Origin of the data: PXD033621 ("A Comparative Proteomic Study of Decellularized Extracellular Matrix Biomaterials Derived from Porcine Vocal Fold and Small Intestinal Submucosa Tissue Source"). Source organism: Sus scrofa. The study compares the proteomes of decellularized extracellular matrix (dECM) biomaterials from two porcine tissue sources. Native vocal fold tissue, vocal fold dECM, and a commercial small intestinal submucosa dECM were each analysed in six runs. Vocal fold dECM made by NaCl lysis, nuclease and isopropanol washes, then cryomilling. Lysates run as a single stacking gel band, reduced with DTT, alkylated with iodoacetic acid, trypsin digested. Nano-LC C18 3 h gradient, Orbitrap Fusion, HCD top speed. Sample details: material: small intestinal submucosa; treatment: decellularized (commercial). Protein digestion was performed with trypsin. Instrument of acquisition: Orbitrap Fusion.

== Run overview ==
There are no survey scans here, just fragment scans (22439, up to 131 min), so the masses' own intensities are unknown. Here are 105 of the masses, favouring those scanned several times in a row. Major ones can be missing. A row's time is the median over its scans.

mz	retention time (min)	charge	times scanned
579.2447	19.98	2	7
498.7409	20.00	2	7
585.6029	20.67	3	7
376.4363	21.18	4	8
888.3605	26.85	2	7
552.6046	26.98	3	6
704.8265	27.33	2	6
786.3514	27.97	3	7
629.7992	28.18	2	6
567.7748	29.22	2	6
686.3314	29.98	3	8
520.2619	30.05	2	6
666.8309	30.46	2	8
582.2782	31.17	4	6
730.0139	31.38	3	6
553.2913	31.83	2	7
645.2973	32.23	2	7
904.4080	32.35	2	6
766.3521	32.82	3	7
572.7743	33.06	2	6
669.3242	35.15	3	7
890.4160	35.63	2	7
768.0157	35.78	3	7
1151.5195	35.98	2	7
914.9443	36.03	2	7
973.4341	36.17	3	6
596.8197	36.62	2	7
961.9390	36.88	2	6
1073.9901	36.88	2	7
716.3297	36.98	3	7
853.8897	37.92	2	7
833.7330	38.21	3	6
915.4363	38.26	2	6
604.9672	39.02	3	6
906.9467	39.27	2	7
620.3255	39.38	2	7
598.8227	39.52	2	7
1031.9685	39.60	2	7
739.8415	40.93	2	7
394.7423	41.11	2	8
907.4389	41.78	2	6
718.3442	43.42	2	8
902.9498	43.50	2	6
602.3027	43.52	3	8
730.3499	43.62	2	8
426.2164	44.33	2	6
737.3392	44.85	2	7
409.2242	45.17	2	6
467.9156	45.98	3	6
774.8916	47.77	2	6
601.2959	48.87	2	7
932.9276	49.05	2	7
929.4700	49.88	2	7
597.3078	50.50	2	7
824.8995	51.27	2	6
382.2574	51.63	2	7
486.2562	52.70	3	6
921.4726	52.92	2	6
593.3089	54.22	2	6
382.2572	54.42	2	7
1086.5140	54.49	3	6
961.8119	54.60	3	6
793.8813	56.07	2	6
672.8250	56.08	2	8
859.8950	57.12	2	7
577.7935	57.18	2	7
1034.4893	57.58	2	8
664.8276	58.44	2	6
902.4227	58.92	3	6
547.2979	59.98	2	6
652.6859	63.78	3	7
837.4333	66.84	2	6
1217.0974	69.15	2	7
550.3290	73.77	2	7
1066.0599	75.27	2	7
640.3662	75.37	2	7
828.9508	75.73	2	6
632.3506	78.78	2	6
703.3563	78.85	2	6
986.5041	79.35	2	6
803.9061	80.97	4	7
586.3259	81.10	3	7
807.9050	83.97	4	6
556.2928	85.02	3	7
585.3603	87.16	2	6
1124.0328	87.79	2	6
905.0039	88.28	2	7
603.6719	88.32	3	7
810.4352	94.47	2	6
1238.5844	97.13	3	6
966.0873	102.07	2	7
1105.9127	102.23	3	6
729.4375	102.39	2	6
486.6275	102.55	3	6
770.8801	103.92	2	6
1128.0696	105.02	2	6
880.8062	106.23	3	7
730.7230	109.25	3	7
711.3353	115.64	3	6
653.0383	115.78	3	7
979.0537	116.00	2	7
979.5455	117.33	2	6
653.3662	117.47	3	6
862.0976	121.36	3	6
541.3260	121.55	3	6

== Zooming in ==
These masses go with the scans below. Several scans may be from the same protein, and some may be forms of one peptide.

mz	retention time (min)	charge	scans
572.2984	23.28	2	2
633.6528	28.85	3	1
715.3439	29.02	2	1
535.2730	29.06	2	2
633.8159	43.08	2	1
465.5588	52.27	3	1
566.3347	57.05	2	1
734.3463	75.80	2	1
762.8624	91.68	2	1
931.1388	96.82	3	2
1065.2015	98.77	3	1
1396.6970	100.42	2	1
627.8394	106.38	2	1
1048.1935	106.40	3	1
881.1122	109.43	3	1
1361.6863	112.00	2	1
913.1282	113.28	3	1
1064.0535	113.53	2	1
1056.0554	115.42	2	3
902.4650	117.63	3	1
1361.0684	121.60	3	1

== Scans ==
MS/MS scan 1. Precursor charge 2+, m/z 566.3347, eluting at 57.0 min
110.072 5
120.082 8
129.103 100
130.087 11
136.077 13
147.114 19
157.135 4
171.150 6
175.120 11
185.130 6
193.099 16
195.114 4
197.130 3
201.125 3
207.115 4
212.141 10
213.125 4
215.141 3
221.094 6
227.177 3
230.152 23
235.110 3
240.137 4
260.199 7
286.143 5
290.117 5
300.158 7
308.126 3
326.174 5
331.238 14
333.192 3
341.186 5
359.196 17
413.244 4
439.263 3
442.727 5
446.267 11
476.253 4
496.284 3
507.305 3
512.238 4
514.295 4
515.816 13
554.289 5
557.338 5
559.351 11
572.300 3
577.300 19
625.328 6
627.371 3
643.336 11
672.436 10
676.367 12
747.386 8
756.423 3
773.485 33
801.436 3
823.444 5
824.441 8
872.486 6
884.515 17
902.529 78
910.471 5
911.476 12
Best match: TKETLLDAIK
Conf.: very high
Protein: Collagen alpha-1(XIV) chain (A0A480NIR7)
Peaks accounted for: 129.103 = y(1)-H2O | 130.087 = y(1)-NH3 | 147.114 = y(1) | 157.135 = int(AI-CO) | 185.130 = int(AI) | 197.130 = int(TL-H2O) | 212.141 = b(2)-H2O | 213.125 = b(2)-NH3 | 215.141 = int(TL) | 227.177 = int(LL) | 230.152 = b(2) | 260.199 = y(2) | 300.158 = int(LDA) | 331.238 = y(3) | 341.186 = b(3)-H2O | 359.196 = b(3) | 413.244 = int(LLDA) | 446.267 = y(4) | 507.305 = y(9)-NH3++ | 515.816 = y(9)++ | 557.338 = precursor-H2O++ | 559.351 = y(5) | 672.436 = y(6) | 773.485 = y(7) | 801.436 = b(7) | 872.486 = b(8) | 884.515 = y(8)-H2O | 902.529 = y(8)
Further peaks fit a co-eluting peptide: GYSFVTTAER [z=2] - 175.120 = y(1) | 221.094 = b(2) | 308.126 = b(3) | 476.253 = y(4) | 577.300 = y(5) | 676.367 = y(6) | 823.444 = y(7) | 910.471 = y(8)

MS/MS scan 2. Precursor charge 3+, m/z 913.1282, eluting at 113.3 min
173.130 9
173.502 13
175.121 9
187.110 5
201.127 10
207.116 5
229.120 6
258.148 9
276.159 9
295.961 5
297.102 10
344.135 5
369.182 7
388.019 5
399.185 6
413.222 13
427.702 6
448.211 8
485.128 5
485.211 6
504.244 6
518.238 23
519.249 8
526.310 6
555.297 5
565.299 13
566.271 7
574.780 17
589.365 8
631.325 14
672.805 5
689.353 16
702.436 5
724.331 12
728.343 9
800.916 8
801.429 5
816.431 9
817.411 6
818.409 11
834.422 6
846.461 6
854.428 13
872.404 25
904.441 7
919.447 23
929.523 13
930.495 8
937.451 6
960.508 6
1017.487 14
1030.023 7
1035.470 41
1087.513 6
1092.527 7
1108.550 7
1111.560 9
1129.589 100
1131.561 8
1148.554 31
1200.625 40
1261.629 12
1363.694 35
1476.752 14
Best match: W[+31.9898]NPVAGASGYLILYAPLTEGLAGDEK
Conf.: moderate
Protein: Collagen alpha-1(XIV) chain (A0A480NIR7), if the peptide is right
Peaks accounted for: 258.148 = y(2)-H2O | 276.159 = y(2) | 448.211 = y(4) | 519.249 = y(5) | 565.299 = y(11)++ | 689.353 = y(7) | 728.343 = b(7) | 818.409 = y(8) | 872.404 = b(9) | 919.447 = y(9) | 1035.470 = b(10) | 1129.589 = y(11) | 1148.554 = b(11) | 1200.625 = y(12) | 1261.629 = b(12) | 1363.694 = y(13)

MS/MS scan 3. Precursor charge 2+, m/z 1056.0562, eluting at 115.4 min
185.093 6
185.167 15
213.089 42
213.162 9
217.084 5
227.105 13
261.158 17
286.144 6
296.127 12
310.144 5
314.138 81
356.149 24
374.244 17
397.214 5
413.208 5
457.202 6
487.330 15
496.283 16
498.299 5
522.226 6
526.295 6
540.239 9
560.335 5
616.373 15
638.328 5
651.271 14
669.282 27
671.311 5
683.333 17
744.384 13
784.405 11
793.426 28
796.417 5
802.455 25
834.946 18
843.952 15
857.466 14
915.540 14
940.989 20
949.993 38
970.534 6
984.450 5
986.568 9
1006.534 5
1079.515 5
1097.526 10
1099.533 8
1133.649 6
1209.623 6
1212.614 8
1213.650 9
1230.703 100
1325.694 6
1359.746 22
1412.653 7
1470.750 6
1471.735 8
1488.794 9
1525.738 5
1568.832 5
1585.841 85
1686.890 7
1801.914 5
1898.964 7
Best match: VLPDTPEEPFALWEILNK
Conf.: very high
Protein: Collagen alpha-1(XIV) chain (A0A480NIR7)
Peaks accounted for: 185.093 = int(PD-CO) | 185.167 = a(2) | 213.089 = int(PD) | 213.162 = b(2) | 217.084 = int(DT) | 227.105 = int(PE) | 261.158 = y(2) | 296.127 = int(PDT-H2O) | 314.138 = int(PDT) | 356.149 = int(PEE) | 374.244 = y(3) | 457.202 = int(TPEE) | 487.330 = y(4) | 498.299 = a(5) | 526.295 = b(5) | 540.239 = int(PDTPE) | 616.373 = y(5) | 669.282 = int(PDTPEE) | 671.311 = int(PEEPFA) | 744.384 = int(PFALWE) | 793.426 = y(13)++ | 802.455 = y(6) | 834.946 = y(14)-H2O++ | 843.952 = y(14)++ | 915.540 = y(7) | 940.989 = y(16)-H2O++ | 949.993 = y(16)++ | 986.568 = y(8) | 1006.534 = y(17)++ | 1133.649 = y(9) | 1230.703 = y(10) | 1359.746 = y(11) | 1488.794 = y(12) | 1568.832 = y(13)-NH3 | 1585.841 = y(13) | 1686.890 = y(14) | 1801.914 = y(15) | 1898.964 = y(16)

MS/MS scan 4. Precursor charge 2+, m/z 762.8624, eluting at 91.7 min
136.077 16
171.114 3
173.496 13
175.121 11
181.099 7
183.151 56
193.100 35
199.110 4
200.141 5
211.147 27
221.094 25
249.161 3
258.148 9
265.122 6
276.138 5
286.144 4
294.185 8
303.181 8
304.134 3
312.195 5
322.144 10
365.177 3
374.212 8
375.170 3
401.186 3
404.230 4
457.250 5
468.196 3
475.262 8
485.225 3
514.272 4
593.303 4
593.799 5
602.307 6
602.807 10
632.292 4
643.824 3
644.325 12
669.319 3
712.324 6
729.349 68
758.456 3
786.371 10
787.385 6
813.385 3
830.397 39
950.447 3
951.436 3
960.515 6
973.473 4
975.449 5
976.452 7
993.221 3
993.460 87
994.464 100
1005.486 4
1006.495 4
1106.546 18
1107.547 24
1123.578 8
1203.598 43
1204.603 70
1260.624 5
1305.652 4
Best match: GYTPIYTPFFM[+31.9898]R
Conf.: high
Protein: Serine--tRNA ligase, cytoplasmic (SARS1, A0A287BJI6)
Peaks accounted for: 136.077 = imm(Y) | 171.114 = int(TP-CO) | 175.121 = y(1) | 181.099 = int(TP-H2O) | 183.151 = int(PI-CO) | 193.100 = a(2) | 199.110 = int(TP) | 211.147 = int(PI) | 221.094 = b(2) | 265.122 = int(YT) | 294.185 = int(TPI-H2O) | 304.134 = b(3)-H2O | 312.195 = int(TPI) | 322.144 = b(3) | 374.212 = int(PIY) | 401.186 = b(4)-H2O | 468.196 = y(3)-NH3 | 475.262 = int(YTPI) | 485.225 = y(3) | 514.272 = b(5)-H2O | 593.303 = y(9)-H2O++ | 593.799 = y(9)-H2O++ isotope | 602.307 = y(9)++ | 632.292 = y(4) | 643.824 = y(10)-H2O++ | 712.324 = y(5)-NH3 | 729.349 = y(5) | 830.397 = y(6) | 975.449 = y(7)-H2O | 993.460 = y(7) | 994.464 = y(7) isotope | 1106.546 = y(8) | 1107.547 = y(8) isotope | 1203.598 = y(9)

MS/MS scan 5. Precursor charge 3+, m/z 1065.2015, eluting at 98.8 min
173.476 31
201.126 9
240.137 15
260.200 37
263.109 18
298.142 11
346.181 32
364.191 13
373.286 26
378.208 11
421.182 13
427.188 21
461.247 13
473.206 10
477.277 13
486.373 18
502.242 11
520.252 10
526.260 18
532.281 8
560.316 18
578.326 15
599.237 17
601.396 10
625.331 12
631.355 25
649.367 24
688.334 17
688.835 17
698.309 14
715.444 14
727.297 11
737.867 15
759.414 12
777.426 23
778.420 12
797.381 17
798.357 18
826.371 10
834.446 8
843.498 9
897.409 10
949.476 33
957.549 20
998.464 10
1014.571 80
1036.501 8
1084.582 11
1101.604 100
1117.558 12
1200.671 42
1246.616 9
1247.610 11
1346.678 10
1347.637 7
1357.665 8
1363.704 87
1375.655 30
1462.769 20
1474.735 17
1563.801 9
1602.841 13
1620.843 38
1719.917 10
Best match: VTYLTAQGDPAEEVVGTVM[+31.9898]VSGNQNDLLLK
Conf.: high
Protein: Collagen alpha-1(XIV) chain (A0A480NIR7)
Peaks accounted for: 201.126 = b(2) | 260.200 = y(2) | 263.109 = int(VM[+31.9898]) | 298.142 = int(PAE) | 346.181 = b(3)-H2O | 364.191 = b(3) | 373.286 = y(3) | 378.208 = int(TYL) | 421.182 = int(GTVM[+31.9898]) | 427.188 = int(PAEE) | 477.277 = b(4) | 486.373 = y(4) | 526.260 = int(PAEEV) | 560.316 = b(5)-H2O | 578.326 = b(5) | 601.396 = y(5) | 625.331 = int(PAEEVV) | 631.355 = b(6)-H2O | 649.367 = b(6) | 715.444 = y(6) | 759.414 = b(7)-H2O | 777.426 = b(7) | 834.446 = b(8) | 843.498 = y(7) | 949.476 = b(9) | 957.549 = y(8) | 1014.571 = y(9) | 1084.582 = y(10)-NH3 | 1101.604 = y(10) | 1117.558 = b(11) | 1200.671 = y(11) | 1246.616 = b(12) | 1247.610 = b(12) isotope | 1346.678 = y(12)-NH3 | 1363.704 = y(12) | 1375.655 = b(13) | 1462.769 = y(13) | 1474.735 = b(14) | 1602.841 = y(15)-H2O | 1620.843 = y(15) | 1719.917 = y(16)

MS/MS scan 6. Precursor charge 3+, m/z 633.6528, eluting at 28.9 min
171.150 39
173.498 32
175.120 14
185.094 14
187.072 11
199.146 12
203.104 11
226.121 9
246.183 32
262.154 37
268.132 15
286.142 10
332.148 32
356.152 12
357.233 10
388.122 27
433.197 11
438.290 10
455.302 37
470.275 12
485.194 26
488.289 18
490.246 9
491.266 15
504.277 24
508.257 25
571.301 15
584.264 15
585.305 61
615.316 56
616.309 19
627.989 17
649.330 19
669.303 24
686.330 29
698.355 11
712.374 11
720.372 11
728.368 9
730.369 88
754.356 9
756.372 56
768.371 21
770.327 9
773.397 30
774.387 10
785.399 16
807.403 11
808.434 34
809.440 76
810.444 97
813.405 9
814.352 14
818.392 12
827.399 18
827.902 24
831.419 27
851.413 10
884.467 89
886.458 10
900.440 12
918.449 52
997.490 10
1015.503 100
Best match: VVDRDGNKPSTPEEEVK
Conf.: very high
Protein: Collagen alpha-1(XIV) chain (A0A480NIR7)
Peaks accounted for: 171.150 = a(2) | 185.094 = int(PS) | 199.146 = b(2) | 246.183 = y(2) | 268.132 = int(PST-H2O) | 286.142 = int(PST) | 470.275 = b(4) | 485.194 = int(PEEE) | 491.266 = b(9)++ | 508.257 = y(9)++ | 584.264 = int(PEEEV) | 585.305 = b(5) | 627.989 = precursor-NH3+++ | 649.330 = y(12)-NH3++ | 698.355 = b(13)++ | 730.369 = y(6) | 754.356 = b(14)-NH3++ | 756.372 = b(7) | 813.405 = y(7)-H2O | 818.392 = b(15)-H2O++ | 827.399 = b(15)++ | 827.902 = b(15)++ isotope | 831.419 = y(7) | 884.467 = b(8) | 918.449 = y(8) | 997.490 = y(9)-H2O | 1015.503 = y(9)

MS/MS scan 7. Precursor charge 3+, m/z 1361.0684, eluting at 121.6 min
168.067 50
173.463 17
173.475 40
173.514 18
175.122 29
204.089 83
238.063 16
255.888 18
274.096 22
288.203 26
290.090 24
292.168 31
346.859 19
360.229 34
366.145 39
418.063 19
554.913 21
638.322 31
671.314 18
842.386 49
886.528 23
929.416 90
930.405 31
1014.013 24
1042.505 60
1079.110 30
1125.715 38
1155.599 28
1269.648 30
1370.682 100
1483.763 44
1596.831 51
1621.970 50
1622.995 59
Best match: IVYKPVSVAGPTLETFVGANINTILITNLLSGM[+15.9949]DYNVK
Conf.: high
Protein: Collagen alpha-1(XIV) chain (A0A480NIR7)
Peaks accounted for: 292.168 = int(YK) | 360.229 = y(3) | 638.322 = y(5) | 842.386 = y(7) | 929.416 = y(8) | 1042.505 = y(9) | 1079.110 = b(21)++ | 1155.599 = y(10) | 1269.648 = y(11) | 1370.682 = y(12) | 1483.763 = y(13) | 1596.831 = y(14)

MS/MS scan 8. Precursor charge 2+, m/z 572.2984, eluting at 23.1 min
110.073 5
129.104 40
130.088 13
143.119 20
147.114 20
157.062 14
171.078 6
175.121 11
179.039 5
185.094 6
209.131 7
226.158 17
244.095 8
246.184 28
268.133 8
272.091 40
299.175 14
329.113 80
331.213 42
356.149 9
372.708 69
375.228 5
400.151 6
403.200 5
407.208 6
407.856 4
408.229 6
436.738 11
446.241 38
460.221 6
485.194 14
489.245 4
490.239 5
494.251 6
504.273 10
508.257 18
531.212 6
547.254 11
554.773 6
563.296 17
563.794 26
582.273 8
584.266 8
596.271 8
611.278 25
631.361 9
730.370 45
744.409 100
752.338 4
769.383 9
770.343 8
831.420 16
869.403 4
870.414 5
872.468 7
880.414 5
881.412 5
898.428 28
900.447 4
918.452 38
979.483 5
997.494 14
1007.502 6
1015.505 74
Against scan 6, the neutral mass is about 755.35 Da lighter. Shared peaks include scan 6's y(2), y(6), y(7), y(8), y(9) and y(9)++.
Best match: KPSTPEEEVK
Conf.: very high
Protein: Collagen alpha-1(XIV) chain (A0A480NIR7)
Peaks accounted for: 129.104 = y(1)-H2O | 130.088 = y(1)-NH3 | 147.114 = y(1) | 209.131 = b(2)-NH3 | 226.158 = b(2) | 246.184 = y(2) | 356.149 = int(PEE) | 375.228 = y(3) | 407.208 = y(7)-H2O++ | 485.194 = int(PEEE) | 504.273 = y(4) | 508.257 = y(9)++ | 563.296 = precursor-H2O++ | 563.794 = precursor-NH3++ | 584.266 = int(PEEEV) | 730.370 = y(6) | 769.383 = b(7) | 831.420 = y(7) | 880.414 = b(8)-H2O | 881.412 = b(8)-H2O isotope | 898.428 = b(8) | 900.447 = y(8)-H2O | 918.452 = y(8) | 979.483 = b(9)-H2O | 997.494 = b(9) | 1015.505 = y(9)

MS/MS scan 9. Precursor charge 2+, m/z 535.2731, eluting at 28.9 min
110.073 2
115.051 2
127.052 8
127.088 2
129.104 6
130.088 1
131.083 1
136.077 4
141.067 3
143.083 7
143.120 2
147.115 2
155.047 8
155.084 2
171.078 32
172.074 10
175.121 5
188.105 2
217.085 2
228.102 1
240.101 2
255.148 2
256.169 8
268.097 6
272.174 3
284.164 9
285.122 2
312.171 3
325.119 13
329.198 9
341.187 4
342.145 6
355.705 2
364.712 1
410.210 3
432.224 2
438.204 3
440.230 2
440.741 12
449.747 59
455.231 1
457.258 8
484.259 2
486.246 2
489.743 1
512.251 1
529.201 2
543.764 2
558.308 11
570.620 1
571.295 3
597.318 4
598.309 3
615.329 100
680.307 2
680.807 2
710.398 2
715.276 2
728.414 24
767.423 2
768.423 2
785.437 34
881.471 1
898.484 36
Best match: GNP[+15.9949]GIGTQGPR
Conf.: high
Protein: Collagen alpha-1(XIV) chain (A0A480NIR7)
Peaks accounted for: 127.088 = int(GP-CO) | 143.083 = int(P[+15.9949]G-CO) | 155.047 = b(2)-NH3 | 155.084 = int(GP) | 171.078 = int(P[+15.9949]G) | 172.074 = b(2) | 175.121 = y(1) | 228.102 = int(NP[+15.9949]) | 255.148 = y(2)-NH3 | 268.097 = b(3)-NH3 | 272.174 = y(2) | 284.164 = int(P[+15.9949]GI) | 285.122 = b(3) | 312.171 = y(3)-NH3 | 325.119 = b(4)-NH3 | 329.198 = y(3) | 341.187 = int(P[+15.9949]GIG) | 342.145 = b(4) | 355.705 = y(7)-H2O++ | 364.712 = y(7)++ | 438.204 = b(5)-NH3 | 440.230 = y(4)-NH3 | 440.741 = y(9)-H2O++ | 449.747 = y(9)++ | 455.231 = b(5) | 457.258 = y(4) | 484.259 = a(6) | 512.251 = b(6) | 558.308 = y(5) | 597.318 = y(6)-H2O | 615.329 = y(6) | 710.398 = y(7)-H2O | 728.414 = y(7) | 767.423 = y(8)-H2O | 785.437 = y(8) | 898.484 = y(9)

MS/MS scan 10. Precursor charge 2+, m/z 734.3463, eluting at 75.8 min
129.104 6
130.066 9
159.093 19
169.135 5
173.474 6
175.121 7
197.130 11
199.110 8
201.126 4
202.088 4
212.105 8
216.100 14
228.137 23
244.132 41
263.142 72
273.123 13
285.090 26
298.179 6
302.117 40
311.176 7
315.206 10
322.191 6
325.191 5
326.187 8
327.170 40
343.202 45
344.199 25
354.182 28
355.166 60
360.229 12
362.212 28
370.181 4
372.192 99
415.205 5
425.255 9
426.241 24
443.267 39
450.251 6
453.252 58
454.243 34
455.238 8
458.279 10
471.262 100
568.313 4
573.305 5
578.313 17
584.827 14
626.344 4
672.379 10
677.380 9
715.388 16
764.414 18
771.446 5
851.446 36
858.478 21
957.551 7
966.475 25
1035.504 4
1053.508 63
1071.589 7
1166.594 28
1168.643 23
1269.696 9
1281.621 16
Best match: WDISDSSVQQFR
Conf.: very high
Protein: Collagen alpha-1(XIV) chain (A0A480NIR7)
Peaks accounted for: 159.093 = imm(W) | 175.121 = y(1) | 302.117 = b(2) | 322.191 = y(2) | 415.205 = b(3) | 450.251 = y(3) | 578.313 = y(4) | 677.380 = y(5) | 764.414 = y(6) | 851.446 = y(7) | 966.475 = y(8) | 1035.504 = y(9)-H2O | 1053.508 = y(9) | 1166.594 = y(10) | 1281.621 = y(11)

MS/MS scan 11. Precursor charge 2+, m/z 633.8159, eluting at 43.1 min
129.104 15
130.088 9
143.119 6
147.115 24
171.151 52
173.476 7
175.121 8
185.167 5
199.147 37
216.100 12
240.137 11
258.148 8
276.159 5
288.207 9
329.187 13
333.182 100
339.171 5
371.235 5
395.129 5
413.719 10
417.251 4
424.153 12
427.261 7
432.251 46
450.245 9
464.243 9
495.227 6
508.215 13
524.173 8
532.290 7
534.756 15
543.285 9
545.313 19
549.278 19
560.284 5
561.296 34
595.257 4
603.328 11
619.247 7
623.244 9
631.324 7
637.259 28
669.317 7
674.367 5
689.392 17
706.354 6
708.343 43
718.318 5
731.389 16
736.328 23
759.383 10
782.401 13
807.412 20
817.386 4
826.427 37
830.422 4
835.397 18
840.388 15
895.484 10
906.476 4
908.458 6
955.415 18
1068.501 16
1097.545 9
Best match: VVIDC[+47.9847]KEVGEK
Conf.: high
Protein: Collagen alpha-1(XIV) chain (A0A480NIR7)
Peaks accounted for: 129.104 = y(1)-H2O | 130.088 = y(1)-NH3 | 147.115 = y(1) | 171.151 = a(2) | 199.147 = b(2) | 258.148 = y(2)-H2O | 276.159 = y(2) | 333.182 = y(3) | 395.129 = int(DC[+47.9847]K) | 427.261 = b(4) | 432.251 = y(4) | 508.215 = int(IDC[+47.9847]K) | 524.173 = int(DC[+47.9847]KE) | 534.756 = y(9)++ | 543.285 = y(5)-H2O | 561.296 = y(5) | 689.392 = y(6) | 706.354 = b(6) | 817.386 = b(7)-H2O | 835.397 = b(7) | 840.388 = y(7) | 955.415 = y(8) | 1068.501 = y(9)

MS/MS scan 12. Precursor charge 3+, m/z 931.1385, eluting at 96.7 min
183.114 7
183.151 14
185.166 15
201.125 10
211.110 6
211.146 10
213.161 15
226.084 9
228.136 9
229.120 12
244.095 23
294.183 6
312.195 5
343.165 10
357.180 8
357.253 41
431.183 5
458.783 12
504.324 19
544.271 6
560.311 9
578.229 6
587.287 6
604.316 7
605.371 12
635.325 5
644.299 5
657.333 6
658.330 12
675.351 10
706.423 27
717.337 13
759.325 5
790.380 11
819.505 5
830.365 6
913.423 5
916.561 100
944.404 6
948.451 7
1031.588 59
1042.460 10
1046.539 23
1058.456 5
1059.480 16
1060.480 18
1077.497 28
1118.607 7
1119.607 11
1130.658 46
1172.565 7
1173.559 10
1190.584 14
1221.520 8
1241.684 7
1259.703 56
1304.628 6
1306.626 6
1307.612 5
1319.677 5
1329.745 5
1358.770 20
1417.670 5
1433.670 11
Best match: IVYNNADGTEINEVEVDPITTFPLK
Conf.: very high
Protein: Collagen alpha-1(XIV) chain (A0A480NIR7)
Peaks accounted for: 183.151 = int(PI-CO) | 185.166 = a(2) | 201.125 = int(EV-CO) | 211.110 = int(EV-H2O) | 211.146 = int(PI) | 213.161 = b(2) | 226.084 = int(NE-H2O) | 228.136 = int(IN) | 229.120 = int(EV) | 244.095 = int(NE) | 294.183 = y(5)-H2O++ | 312.195 = int(PIT) | 343.165 = int(NEV) | 357.180 = int(EIN) | 357.253 = y(3) | 458.783 = y(8)++ | 504.324 = y(4) | 560.311 = int(PITTF) | 587.287 = b(5)-NH3 | 604.316 = b(5) | 605.371 = y(5) | 658.330 = b(6)-NH3 | 675.351 = b(6) | 706.423 = y(6) | 790.380 = b(7) | 819.505 = y(7) | 916.561 = y(8) | 948.451 = b(9) | 1031.588 = y(9) | 1059.480 = b(10)-H2O | 1060.480 = b(10)-H2O isotope | 1077.497 = b(10) | 1130.658 = y(10) | 1172.565 = b(11)-H2O | 1173.559 = b(11)-NH3 | 1190.584 = b(11) | 1241.684 = y(11)-H2O | 1259.703 = y(11) | 1304.628 = b(12) | 1358.770 = y(12) | 1433.670 = b(13)

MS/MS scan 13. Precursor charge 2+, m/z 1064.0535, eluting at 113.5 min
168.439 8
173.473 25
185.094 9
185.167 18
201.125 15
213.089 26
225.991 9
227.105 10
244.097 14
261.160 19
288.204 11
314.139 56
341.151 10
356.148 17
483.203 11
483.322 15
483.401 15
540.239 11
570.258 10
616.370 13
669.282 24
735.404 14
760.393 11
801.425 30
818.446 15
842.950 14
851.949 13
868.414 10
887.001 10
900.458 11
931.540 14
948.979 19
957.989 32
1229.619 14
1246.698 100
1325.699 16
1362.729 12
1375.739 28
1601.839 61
Against scan 3, this peptide measures about 15.99 Da heavier. The peaks in common include that scan's y(2) and y(5). Shifted by that mass: scan 3's y(6) to 818.446, y(7) to 931.540, y(10) to 1246.698, y(11) to 1375.739, y(13) to 1601.839.
Best match: VLPDTPEEPFALW[+15.9949]EILNK
Conf.: high
Protein: Collagen alpha-1(XIV) chain (A0A480NIR7)
Peaks accounted for: 185.094 = int(PD-CO) | 185.167 = a(2) | 213.089 = int(PD) | 227.105 = int(PE) | 261.160 = y(2) | 314.139 = int(PDT) | 356.148 = int(PEE) | 540.239 = int(PDTPE) | 616.370 = y(5) | 669.282 = int(PDTPEE) | 801.425 = y(13)++ | 818.446 = y(6) | 842.950 = y(14)-H2O++ | 851.949 = y(14)++ | 900.458 = y(15)-H2O++ | 931.540 = y(7) | 948.979 = y(16)-H2O++ | 957.989 = y(16)++ | 1246.698 = y(10) | 1375.739 = y(11) | 1601.839 = y(13)

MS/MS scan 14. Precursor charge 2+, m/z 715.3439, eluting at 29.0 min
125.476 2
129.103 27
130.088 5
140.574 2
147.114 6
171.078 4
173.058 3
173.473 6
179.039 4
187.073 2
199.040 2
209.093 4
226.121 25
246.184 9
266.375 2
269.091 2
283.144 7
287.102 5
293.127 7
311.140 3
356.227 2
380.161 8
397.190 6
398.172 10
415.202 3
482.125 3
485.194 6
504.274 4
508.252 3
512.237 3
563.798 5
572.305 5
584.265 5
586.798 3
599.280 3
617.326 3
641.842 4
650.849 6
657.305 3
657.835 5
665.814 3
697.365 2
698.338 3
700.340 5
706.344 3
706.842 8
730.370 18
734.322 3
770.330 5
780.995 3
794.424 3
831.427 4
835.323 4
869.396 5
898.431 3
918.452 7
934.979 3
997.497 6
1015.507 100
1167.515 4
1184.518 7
Against scan 8, the neutral mass is about 286.09 Da heavier. The peaks in common include scan 8's y(1), y(2), y(4), y(6), y(7), y(8), y(9) and y(9)++. Moved by the same mass: scan 8's b(8) to 1184.518 (b(11) here).
Best match: DGNKPSTPEEEVK
Conf.: very high
Protein: Collagen alpha-1(XIV) chain (A0A480NIR7)
Peaks accounted for: 129.103 = y(1)-H2O | 130.088 = y(1)-NH3 | 147.114 = y(1) | 173.058 = b(2) | 246.184 = y(2) | 269.091 = b(3)-H2O | 287.102 = b(3) | 397.190 = b(4)-H2O | 398.172 = b(4)-NH3 | 415.202 = b(4) | 485.194 = int(PEEE) | 504.274 = y(4) | 508.252 = y(9)++ | 563.798 = y(10)-NH3++ | 572.305 = y(10)++ | 584.265 = int(PEEEV) | 599.280 = b(6) | 657.835 = y(12)++ | 700.340 = b(7) | 706.344 = precursor-H2O++ | 706.842 = precursor-NH3++ | 730.370 = y(6) | 831.427 = y(7) | 918.452 = y(8) | 997.497 = y(9)-H2O | 1015.507 = y(9) | 1184.518 = b(11)

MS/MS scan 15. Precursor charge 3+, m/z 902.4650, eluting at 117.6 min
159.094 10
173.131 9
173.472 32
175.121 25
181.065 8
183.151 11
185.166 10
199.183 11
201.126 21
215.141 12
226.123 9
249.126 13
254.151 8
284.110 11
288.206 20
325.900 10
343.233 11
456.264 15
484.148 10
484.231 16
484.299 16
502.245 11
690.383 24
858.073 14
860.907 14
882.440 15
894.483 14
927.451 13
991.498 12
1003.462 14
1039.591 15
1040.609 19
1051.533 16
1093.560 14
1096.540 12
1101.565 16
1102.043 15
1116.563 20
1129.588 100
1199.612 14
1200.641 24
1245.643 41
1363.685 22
Best match: WNPVAGASGYLILYAPLTEGLAGDEK
Conf.: low
Protein: Collagen alpha-1(XIV) chain (A0A480NIR7), if the peptide is right
Peaks accounted for: 159.094 = imm(W) | 1003.462 = b(10) | 1096.540 = y(22)-NH3++ | 1116.563 = b(11) | 1129.588 = y(11) | 1363.685 = y(13)

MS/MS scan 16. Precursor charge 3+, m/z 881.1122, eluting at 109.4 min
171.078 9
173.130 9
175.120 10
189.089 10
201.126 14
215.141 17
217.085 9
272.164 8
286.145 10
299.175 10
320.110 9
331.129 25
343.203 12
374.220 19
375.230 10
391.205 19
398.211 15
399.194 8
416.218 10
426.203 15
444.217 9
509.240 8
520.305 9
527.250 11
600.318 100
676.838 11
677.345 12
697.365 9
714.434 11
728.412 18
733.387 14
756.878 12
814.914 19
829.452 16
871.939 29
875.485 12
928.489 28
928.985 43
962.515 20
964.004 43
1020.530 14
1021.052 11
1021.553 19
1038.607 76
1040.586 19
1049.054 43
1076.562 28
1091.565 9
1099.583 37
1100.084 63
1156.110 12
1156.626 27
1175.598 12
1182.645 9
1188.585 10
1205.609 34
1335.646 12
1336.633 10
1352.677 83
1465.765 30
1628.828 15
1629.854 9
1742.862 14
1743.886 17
Best match: GGN[+0.9840]TLTGLALNYIFENSFKPEAGAR
Conf.: high
Protein: Collagen alpha-1(XIV) chain (A0A480NIR7)
Peaks accounted for: 175.120 = y(1) | 189.089 = int(N[+0.9840]T-CO) | 215.141 = int(TL) | 217.085 = int(N[+0.9840]T) | 272.164 = int(LTG) | 299.175 = int(ALN) | 331.129 = b(4) | 343.203 = int(TGLA) | 374.220 = y(4) | 391.205 = int(LNY) | 416.218 = a(5) | 426.203 = b(5)-H2O | 444.217 = b(5) | 527.250 = b(6)-H2O | 600.318 = y(6) | 676.838 = y(12)++ | 677.345 = y(12)++ isotope | 697.365 = b(8)-H2O | 728.412 = y(7) | 733.387 = y(13)++ | 814.914 = y(14)++ | 871.939 = y(15)++ | 875.485 = y(8) | 928.489 = y(16)++ | 928.985 = y(16)++ isotope | 962.515 = y(9) | 964.004 = y(17)++ | 1020.530 = y(18)++ | 1049.054 = y(19)++ | 1076.562 = y(10) | 1099.583 = y(20)++ | 1100.084 = y(20)++ isotope | 1156.110 = y(21)++ | 1188.585 = y(11)-NH3 | 1205.609 = y(11) | 1335.646 = y(12)-NH3 | 1352.677 = y(12) | 1465.765 = y(13) | 1628.828 = y(14) | 1742.862 = y(15)

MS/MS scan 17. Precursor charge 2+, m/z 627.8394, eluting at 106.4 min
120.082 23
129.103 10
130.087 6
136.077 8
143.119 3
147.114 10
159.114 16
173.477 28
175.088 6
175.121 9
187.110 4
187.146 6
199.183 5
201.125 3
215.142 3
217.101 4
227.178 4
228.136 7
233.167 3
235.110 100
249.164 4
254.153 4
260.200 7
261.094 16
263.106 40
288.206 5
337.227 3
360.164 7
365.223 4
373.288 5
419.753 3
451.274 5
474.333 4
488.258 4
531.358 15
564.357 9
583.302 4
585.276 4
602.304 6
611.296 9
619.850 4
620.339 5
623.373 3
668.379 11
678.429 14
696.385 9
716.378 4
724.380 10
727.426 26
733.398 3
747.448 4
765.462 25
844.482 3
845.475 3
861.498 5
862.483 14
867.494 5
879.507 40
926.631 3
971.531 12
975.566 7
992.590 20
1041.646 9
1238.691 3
Best match: DFLNSFGTLLK
Conf.: very high
Protein: Guanylate cyclase soluble subunit alpha-1 (GUCY1A1, Q4ZHR8)
Peaks accounted for: 120.082 = imm(F) | 129.103 = y(1)-H2O | 130.087 = y(1)-NH3 | 147.114 = y(1) | 187.146 = int(TL-CO) | 199.183 = int(LL-CO) | 215.142 = int(TL) | 227.178 = int(LL) | 228.136 = int(LN) | 235.110 = a(2) | 260.200 = y(2) | 263.106 = b(2) | 373.288 = y(3) | 474.333 = y(4) | 531.358 = y(5) | 678.429 = y(6) | 747.448 = y(7)-H2O | 765.462 = y(7) | 861.498 = y(8)-H2O | 862.483 = y(8)-NH3 | 879.507 = y(8) | 975.566 = y(9)-NH3 | 992.590 = y(9)

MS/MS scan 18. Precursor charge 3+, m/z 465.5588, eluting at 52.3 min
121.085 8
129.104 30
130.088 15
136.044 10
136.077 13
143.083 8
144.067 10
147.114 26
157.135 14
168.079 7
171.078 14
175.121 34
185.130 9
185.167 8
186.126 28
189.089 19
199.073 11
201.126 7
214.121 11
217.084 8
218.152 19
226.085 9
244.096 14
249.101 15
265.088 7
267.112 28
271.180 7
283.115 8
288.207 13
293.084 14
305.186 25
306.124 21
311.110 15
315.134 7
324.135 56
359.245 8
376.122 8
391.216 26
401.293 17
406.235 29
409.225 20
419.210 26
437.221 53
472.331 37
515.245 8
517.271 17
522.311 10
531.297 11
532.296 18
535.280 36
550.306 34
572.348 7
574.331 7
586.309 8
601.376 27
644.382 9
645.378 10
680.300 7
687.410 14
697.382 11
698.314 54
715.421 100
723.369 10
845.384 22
Best match: EHGLIFM[+31.9898]ETSAK
Conf.: high
Protein: RAB2A, member RAS oncogene family (RAB2A, A0A8D1QC43)
Peaks accounted for: 129.104 = y(1)-H2O | 130.088 = y(1)-NH3 | 147.114 = y(1) | 171.078 = int(TS-H2O) | 189.089 = int(TS) | 201.126 = y(2)-NH3 | 218.152 = y(2) | 249.101 = b(2)-H2O | 265.088 = int(M[+31.9898]E-CO) | 267.112 = b(2) | 283.115 = int(FM[+31.9898]-CO) | 293.084 = int(M[+31.9898]E) | 305.186 = y(3) | 306.124 = b(3)-H2O | 311.110 = int(FM[+31.9898]) | 324.135 = b(3) | 406.235 = y(4) | 409.225 = a(4) | 419.210 = b(4)-H2O | 437.221 = b(4) | 517.271 = y(5)-H2O | 522.311 = a(5) | 532.296 = b(5)-H2O | 535.280 = y(5) | 550.306 = b(5) | 680.300 = y(6)-H2O | 697.382 = b(6) | 698.314 = y(6) | 845.384 = y(7)

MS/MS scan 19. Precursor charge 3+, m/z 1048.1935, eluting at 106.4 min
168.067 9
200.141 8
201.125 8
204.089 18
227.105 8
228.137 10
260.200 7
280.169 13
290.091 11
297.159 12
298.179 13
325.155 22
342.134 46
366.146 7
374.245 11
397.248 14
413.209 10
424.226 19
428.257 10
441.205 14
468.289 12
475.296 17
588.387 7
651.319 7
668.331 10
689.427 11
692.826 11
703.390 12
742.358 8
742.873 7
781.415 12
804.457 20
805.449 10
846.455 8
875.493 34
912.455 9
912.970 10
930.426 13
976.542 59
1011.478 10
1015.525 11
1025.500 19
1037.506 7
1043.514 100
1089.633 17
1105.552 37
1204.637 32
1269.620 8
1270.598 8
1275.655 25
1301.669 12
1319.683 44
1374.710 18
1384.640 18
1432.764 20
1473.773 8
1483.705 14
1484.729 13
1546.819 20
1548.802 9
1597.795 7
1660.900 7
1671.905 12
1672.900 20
Best match: KEAVGNDESLPEDVLNLDDLTADTLTNLK
Conf.: very high
Protein: Serine--tRNA ligase, cytoplasmic (SARS1, A0A287BJI6)
Peaks accounted for: 200.141 = int(LN-CO) | 201.125 = int(SL) | 227.105 = int(PE) | 228.137 = int(LN) | 260.200 = y(2) | 280.169 = int(SLP-H2O) | 298.179 = int(SLP) | 342.134 = int(PED) | 374.245 = y(3) | 428.257 = b(4) | 441.205 = int(PEDV) | 475.296 = y(4) | 588.387 = y(5) | 668.331 = int(PEDVLN) | 689.427 = y(6) | 692.826 = b(13)++ | 742.358 = b(14)++ | 804.457 = y(7) | 875.493 = y(8) | 912.455 = b(17)++ | 930.426 = b(9) | 976.542 = y(9) | 1015.525 = a(10) | 1025.500 = b(10)-H2O | 1043.514 = b(10) | 1089.633 = y(10) | 1269.620 = b(12) | 1301.669 = y(12)-H2O | 1319.683 = y(12) | 1384.640 = b(13) | 1432.764 = y(13) | 1483.705 = b(14) | 1546.819 = y(14)

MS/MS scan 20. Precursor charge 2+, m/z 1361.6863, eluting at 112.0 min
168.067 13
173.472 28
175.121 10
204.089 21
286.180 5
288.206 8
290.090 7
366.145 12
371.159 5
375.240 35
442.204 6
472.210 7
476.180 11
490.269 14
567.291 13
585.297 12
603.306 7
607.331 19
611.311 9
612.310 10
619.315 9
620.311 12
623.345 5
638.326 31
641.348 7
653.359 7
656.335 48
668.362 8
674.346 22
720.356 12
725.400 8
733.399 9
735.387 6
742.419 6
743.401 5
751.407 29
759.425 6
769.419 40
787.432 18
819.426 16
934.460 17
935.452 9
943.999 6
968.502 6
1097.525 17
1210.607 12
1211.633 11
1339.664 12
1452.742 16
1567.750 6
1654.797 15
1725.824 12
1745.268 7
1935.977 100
Best match: GTETTLALPIASDLELYDVTEN[+0.9840]SLR
Conf.: very high
Protein: Collagen alpha-1(XIV) chain (A0A480NIR7)
Peaks accounted for: 175.121 = y(1) | 286.180 = int(TLA) | 288.206 = y(2) | 371.159 = b(4)-H2O | 375.240 = y(3) | 472.210 = b(5)-H2O | 490.269 = y(4) | 585.297 = b(6)-H2O | 603.306 = b(6) | 619.315 = y(5) | 656.335 = b(7)-H2O | 674.346 = b(7) | 720.356 = y(6) | 769.419 = b(8)-H2O | 787.432 = b(8) | 819.426 = y(7) | 934.460 = y(8) | 968.502 = y(17)++ | 1097.525 = y(9) | 1210.607 = y(10) | 1339.664 = y(11) | 1452.742 = y(12) | 1567.750 = y(13) | 1654.797 = y(14) | 1725.824 = y(15) | 1935.977 = y(17)

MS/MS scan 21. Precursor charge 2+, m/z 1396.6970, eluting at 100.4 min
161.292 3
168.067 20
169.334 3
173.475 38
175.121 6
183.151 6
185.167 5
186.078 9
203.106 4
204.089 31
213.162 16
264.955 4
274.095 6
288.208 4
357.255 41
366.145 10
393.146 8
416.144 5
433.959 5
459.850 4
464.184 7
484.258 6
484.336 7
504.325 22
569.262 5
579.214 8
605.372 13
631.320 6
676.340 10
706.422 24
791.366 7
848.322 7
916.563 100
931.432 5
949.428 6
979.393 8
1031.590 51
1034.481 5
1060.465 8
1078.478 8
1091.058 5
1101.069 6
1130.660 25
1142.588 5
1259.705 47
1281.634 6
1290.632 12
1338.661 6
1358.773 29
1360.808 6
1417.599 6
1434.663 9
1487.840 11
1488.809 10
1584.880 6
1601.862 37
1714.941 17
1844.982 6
Relative to scan 12, this peptide measures about 0.99 Da heavier. The peaks in common include that scan's y(4), y(5), y(6), y(8), y(9), y(10), y(11) and y(12). Shifted by that mass: scan 12's b(6) to 676.340, b(7) to 791.366, b(9) to 949.428, b(10) to 1078.478, b(13) to 1434.663.
Best match: IVYN[+0.9840]NADGTEINEVEVDPITTFPLK
Conf.: low
Runners-up: IVYNN[+0.9840]ADGTEINEVEVDPITTFPLK (low)
Protein: Collagen alpha-1(XIV) chain (A0A480NIR7)
Peaks accounted for (best match): 185.167 = a(2) | 203.106 = int(TT) | 213.162 = b(2) | 357.255 = y(3) | 393.146 = int(YN[+0.9840]N) | 416.144 = int(N[+0.9840]NAD) | 464.184 = int(YN[+0.9840]NA) | 504.325 = y(4) | 605.372 = y(5) | 676.340 = b(6) | 706.422 = y(6) | 791.366 = b(7) | 916.563 = y(8) | 931.432 = b(9)-H2O | 949.428 = b(9) | 1031.590 = y(9) | 1060.465 = b(10)-H2O | 1078.478 = b(10) | 1130.660 = y(10) | 1142.588 = y(21)-H2O++ | 1259.705 = y(11) | 1281.634 = y(23)-H2O++ | 1290.632 = y(23)++ | 1358.773 = y(12) | 1434.663 = b(13) | 1601.862 = y(14) | 1714.941 = y(15)

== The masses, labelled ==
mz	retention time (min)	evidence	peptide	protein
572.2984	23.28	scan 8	KPSTPEEEVK	Collagen alpha-1(XIV) chain (A0A480NIR7)
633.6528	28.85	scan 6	VVDRDGNKPSTPEEEVK	Collagen alpha-1(XIV) chain (A0A480NIR7)
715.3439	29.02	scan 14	DGNKPSTPEEEVK	Collagen alpha-1(XIV) chain (A0A480NIR7)
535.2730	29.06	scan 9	GNP[+15.9949]GIGTQGPR	Collagen alpha-1(XIV) chain (A0A480NIR7)
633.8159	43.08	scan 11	VVIDC[+47.9847]KEVGEK	Collagen alpha-1(XIV) chain (A0A480NIR7)
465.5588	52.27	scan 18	EHGLIFM[+31.9898]ETSAK	RAB2A
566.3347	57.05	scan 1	TKETLLDAIK	Collagen alpha-1(XIV) chain (A0A480NIR7)
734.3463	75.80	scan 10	WDISDSSVQQFR	Collagen alpha-1(XIV) chain (A0A480NIR7)
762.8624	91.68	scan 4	GYTPIYTPFFM[+31.9898]R	SARS1
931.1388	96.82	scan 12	IVYNNADGTEINEVEVDPITTFPLK	Collagen alpha-1(XIV) chain (A0A480NIR7)
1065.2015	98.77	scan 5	VTYLTAQGDPAEEVVGTVM[+31.9898]VSGNQNDLLLK	Collagen alpha-1(XIV) chain (A0A480NIR7)
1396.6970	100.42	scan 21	IVYN[+0.9840]NADGTEINEVEVDPITTFPLK (site uncertain)	Collagen alpha-1(XIV) chain (A0A480NIR7)
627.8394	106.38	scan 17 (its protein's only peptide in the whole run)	DFLNSFGTLLK	GUCY1A1 (rests on one peptide)
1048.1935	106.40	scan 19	KEAVGNDESLPEDVLNLDDLTADTLTNLK	SARS1
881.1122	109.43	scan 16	GGN[+0.9840]TLTGLALNYIFENSFKPEAGAR	Collagen alpha-1(XIV) chain (A0A480NIR7)
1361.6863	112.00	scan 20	GTETTLALPIASDLELYDVTEN[+0.9840]SLR	Collagen alpha-1(XIV) chain (A0A480NIR7)
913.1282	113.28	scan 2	W[+31.9898]NPVAGASGYLILYAPLTEGLAGDEK (uncertain)	Collagen alpha-1(XIV) chain (A0A480NIR7), if the peptide is right
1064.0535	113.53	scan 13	VLPDTPEEPFALW[+15.9949]EILNK	Collagen alpha-1(XIV) chain (A0A480NIR7)
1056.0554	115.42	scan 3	VLPDTPEEPFALWEILNK	Collagen alpha-1(XIV) chain (A0A480NIR7)
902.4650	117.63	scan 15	WNPVAGASGYLILYAPLTEGLAGDEK (uncertain)	Collagen alpha-1(XIV) chain (A0A480NIR7), if the peptide is right
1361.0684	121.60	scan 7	IVYKPVSVAGPTLETFVGANINTILITNLLSGM[+15.9949]DYNVK	Collagen alpha-1(XIV) chain (A0A480NIR7)

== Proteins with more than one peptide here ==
- Scans 1, 3, 5, 6, 7, 8, 9, 10, 11, 12, 13, 14, 16, 20 and 21: 13 peptides of Collagen alpha-1(XIV) chain (A0A480NIR7). These scans cover residues 132-148, 232-256, 436-460, 567-591, 755-796, 861-898, 1092-1101, 1294-1311, 1371-1381 and 1702-1712 of its 1796 residues. Scans 2 and 15 may belong here too.
- Scans 4 and 19: 2 peptides of Serine--tRNA ligase, cytoplasmic (SARS1, A0A287BJI6). These scans cover residues 71-99 and 219-230 of its 537 residues.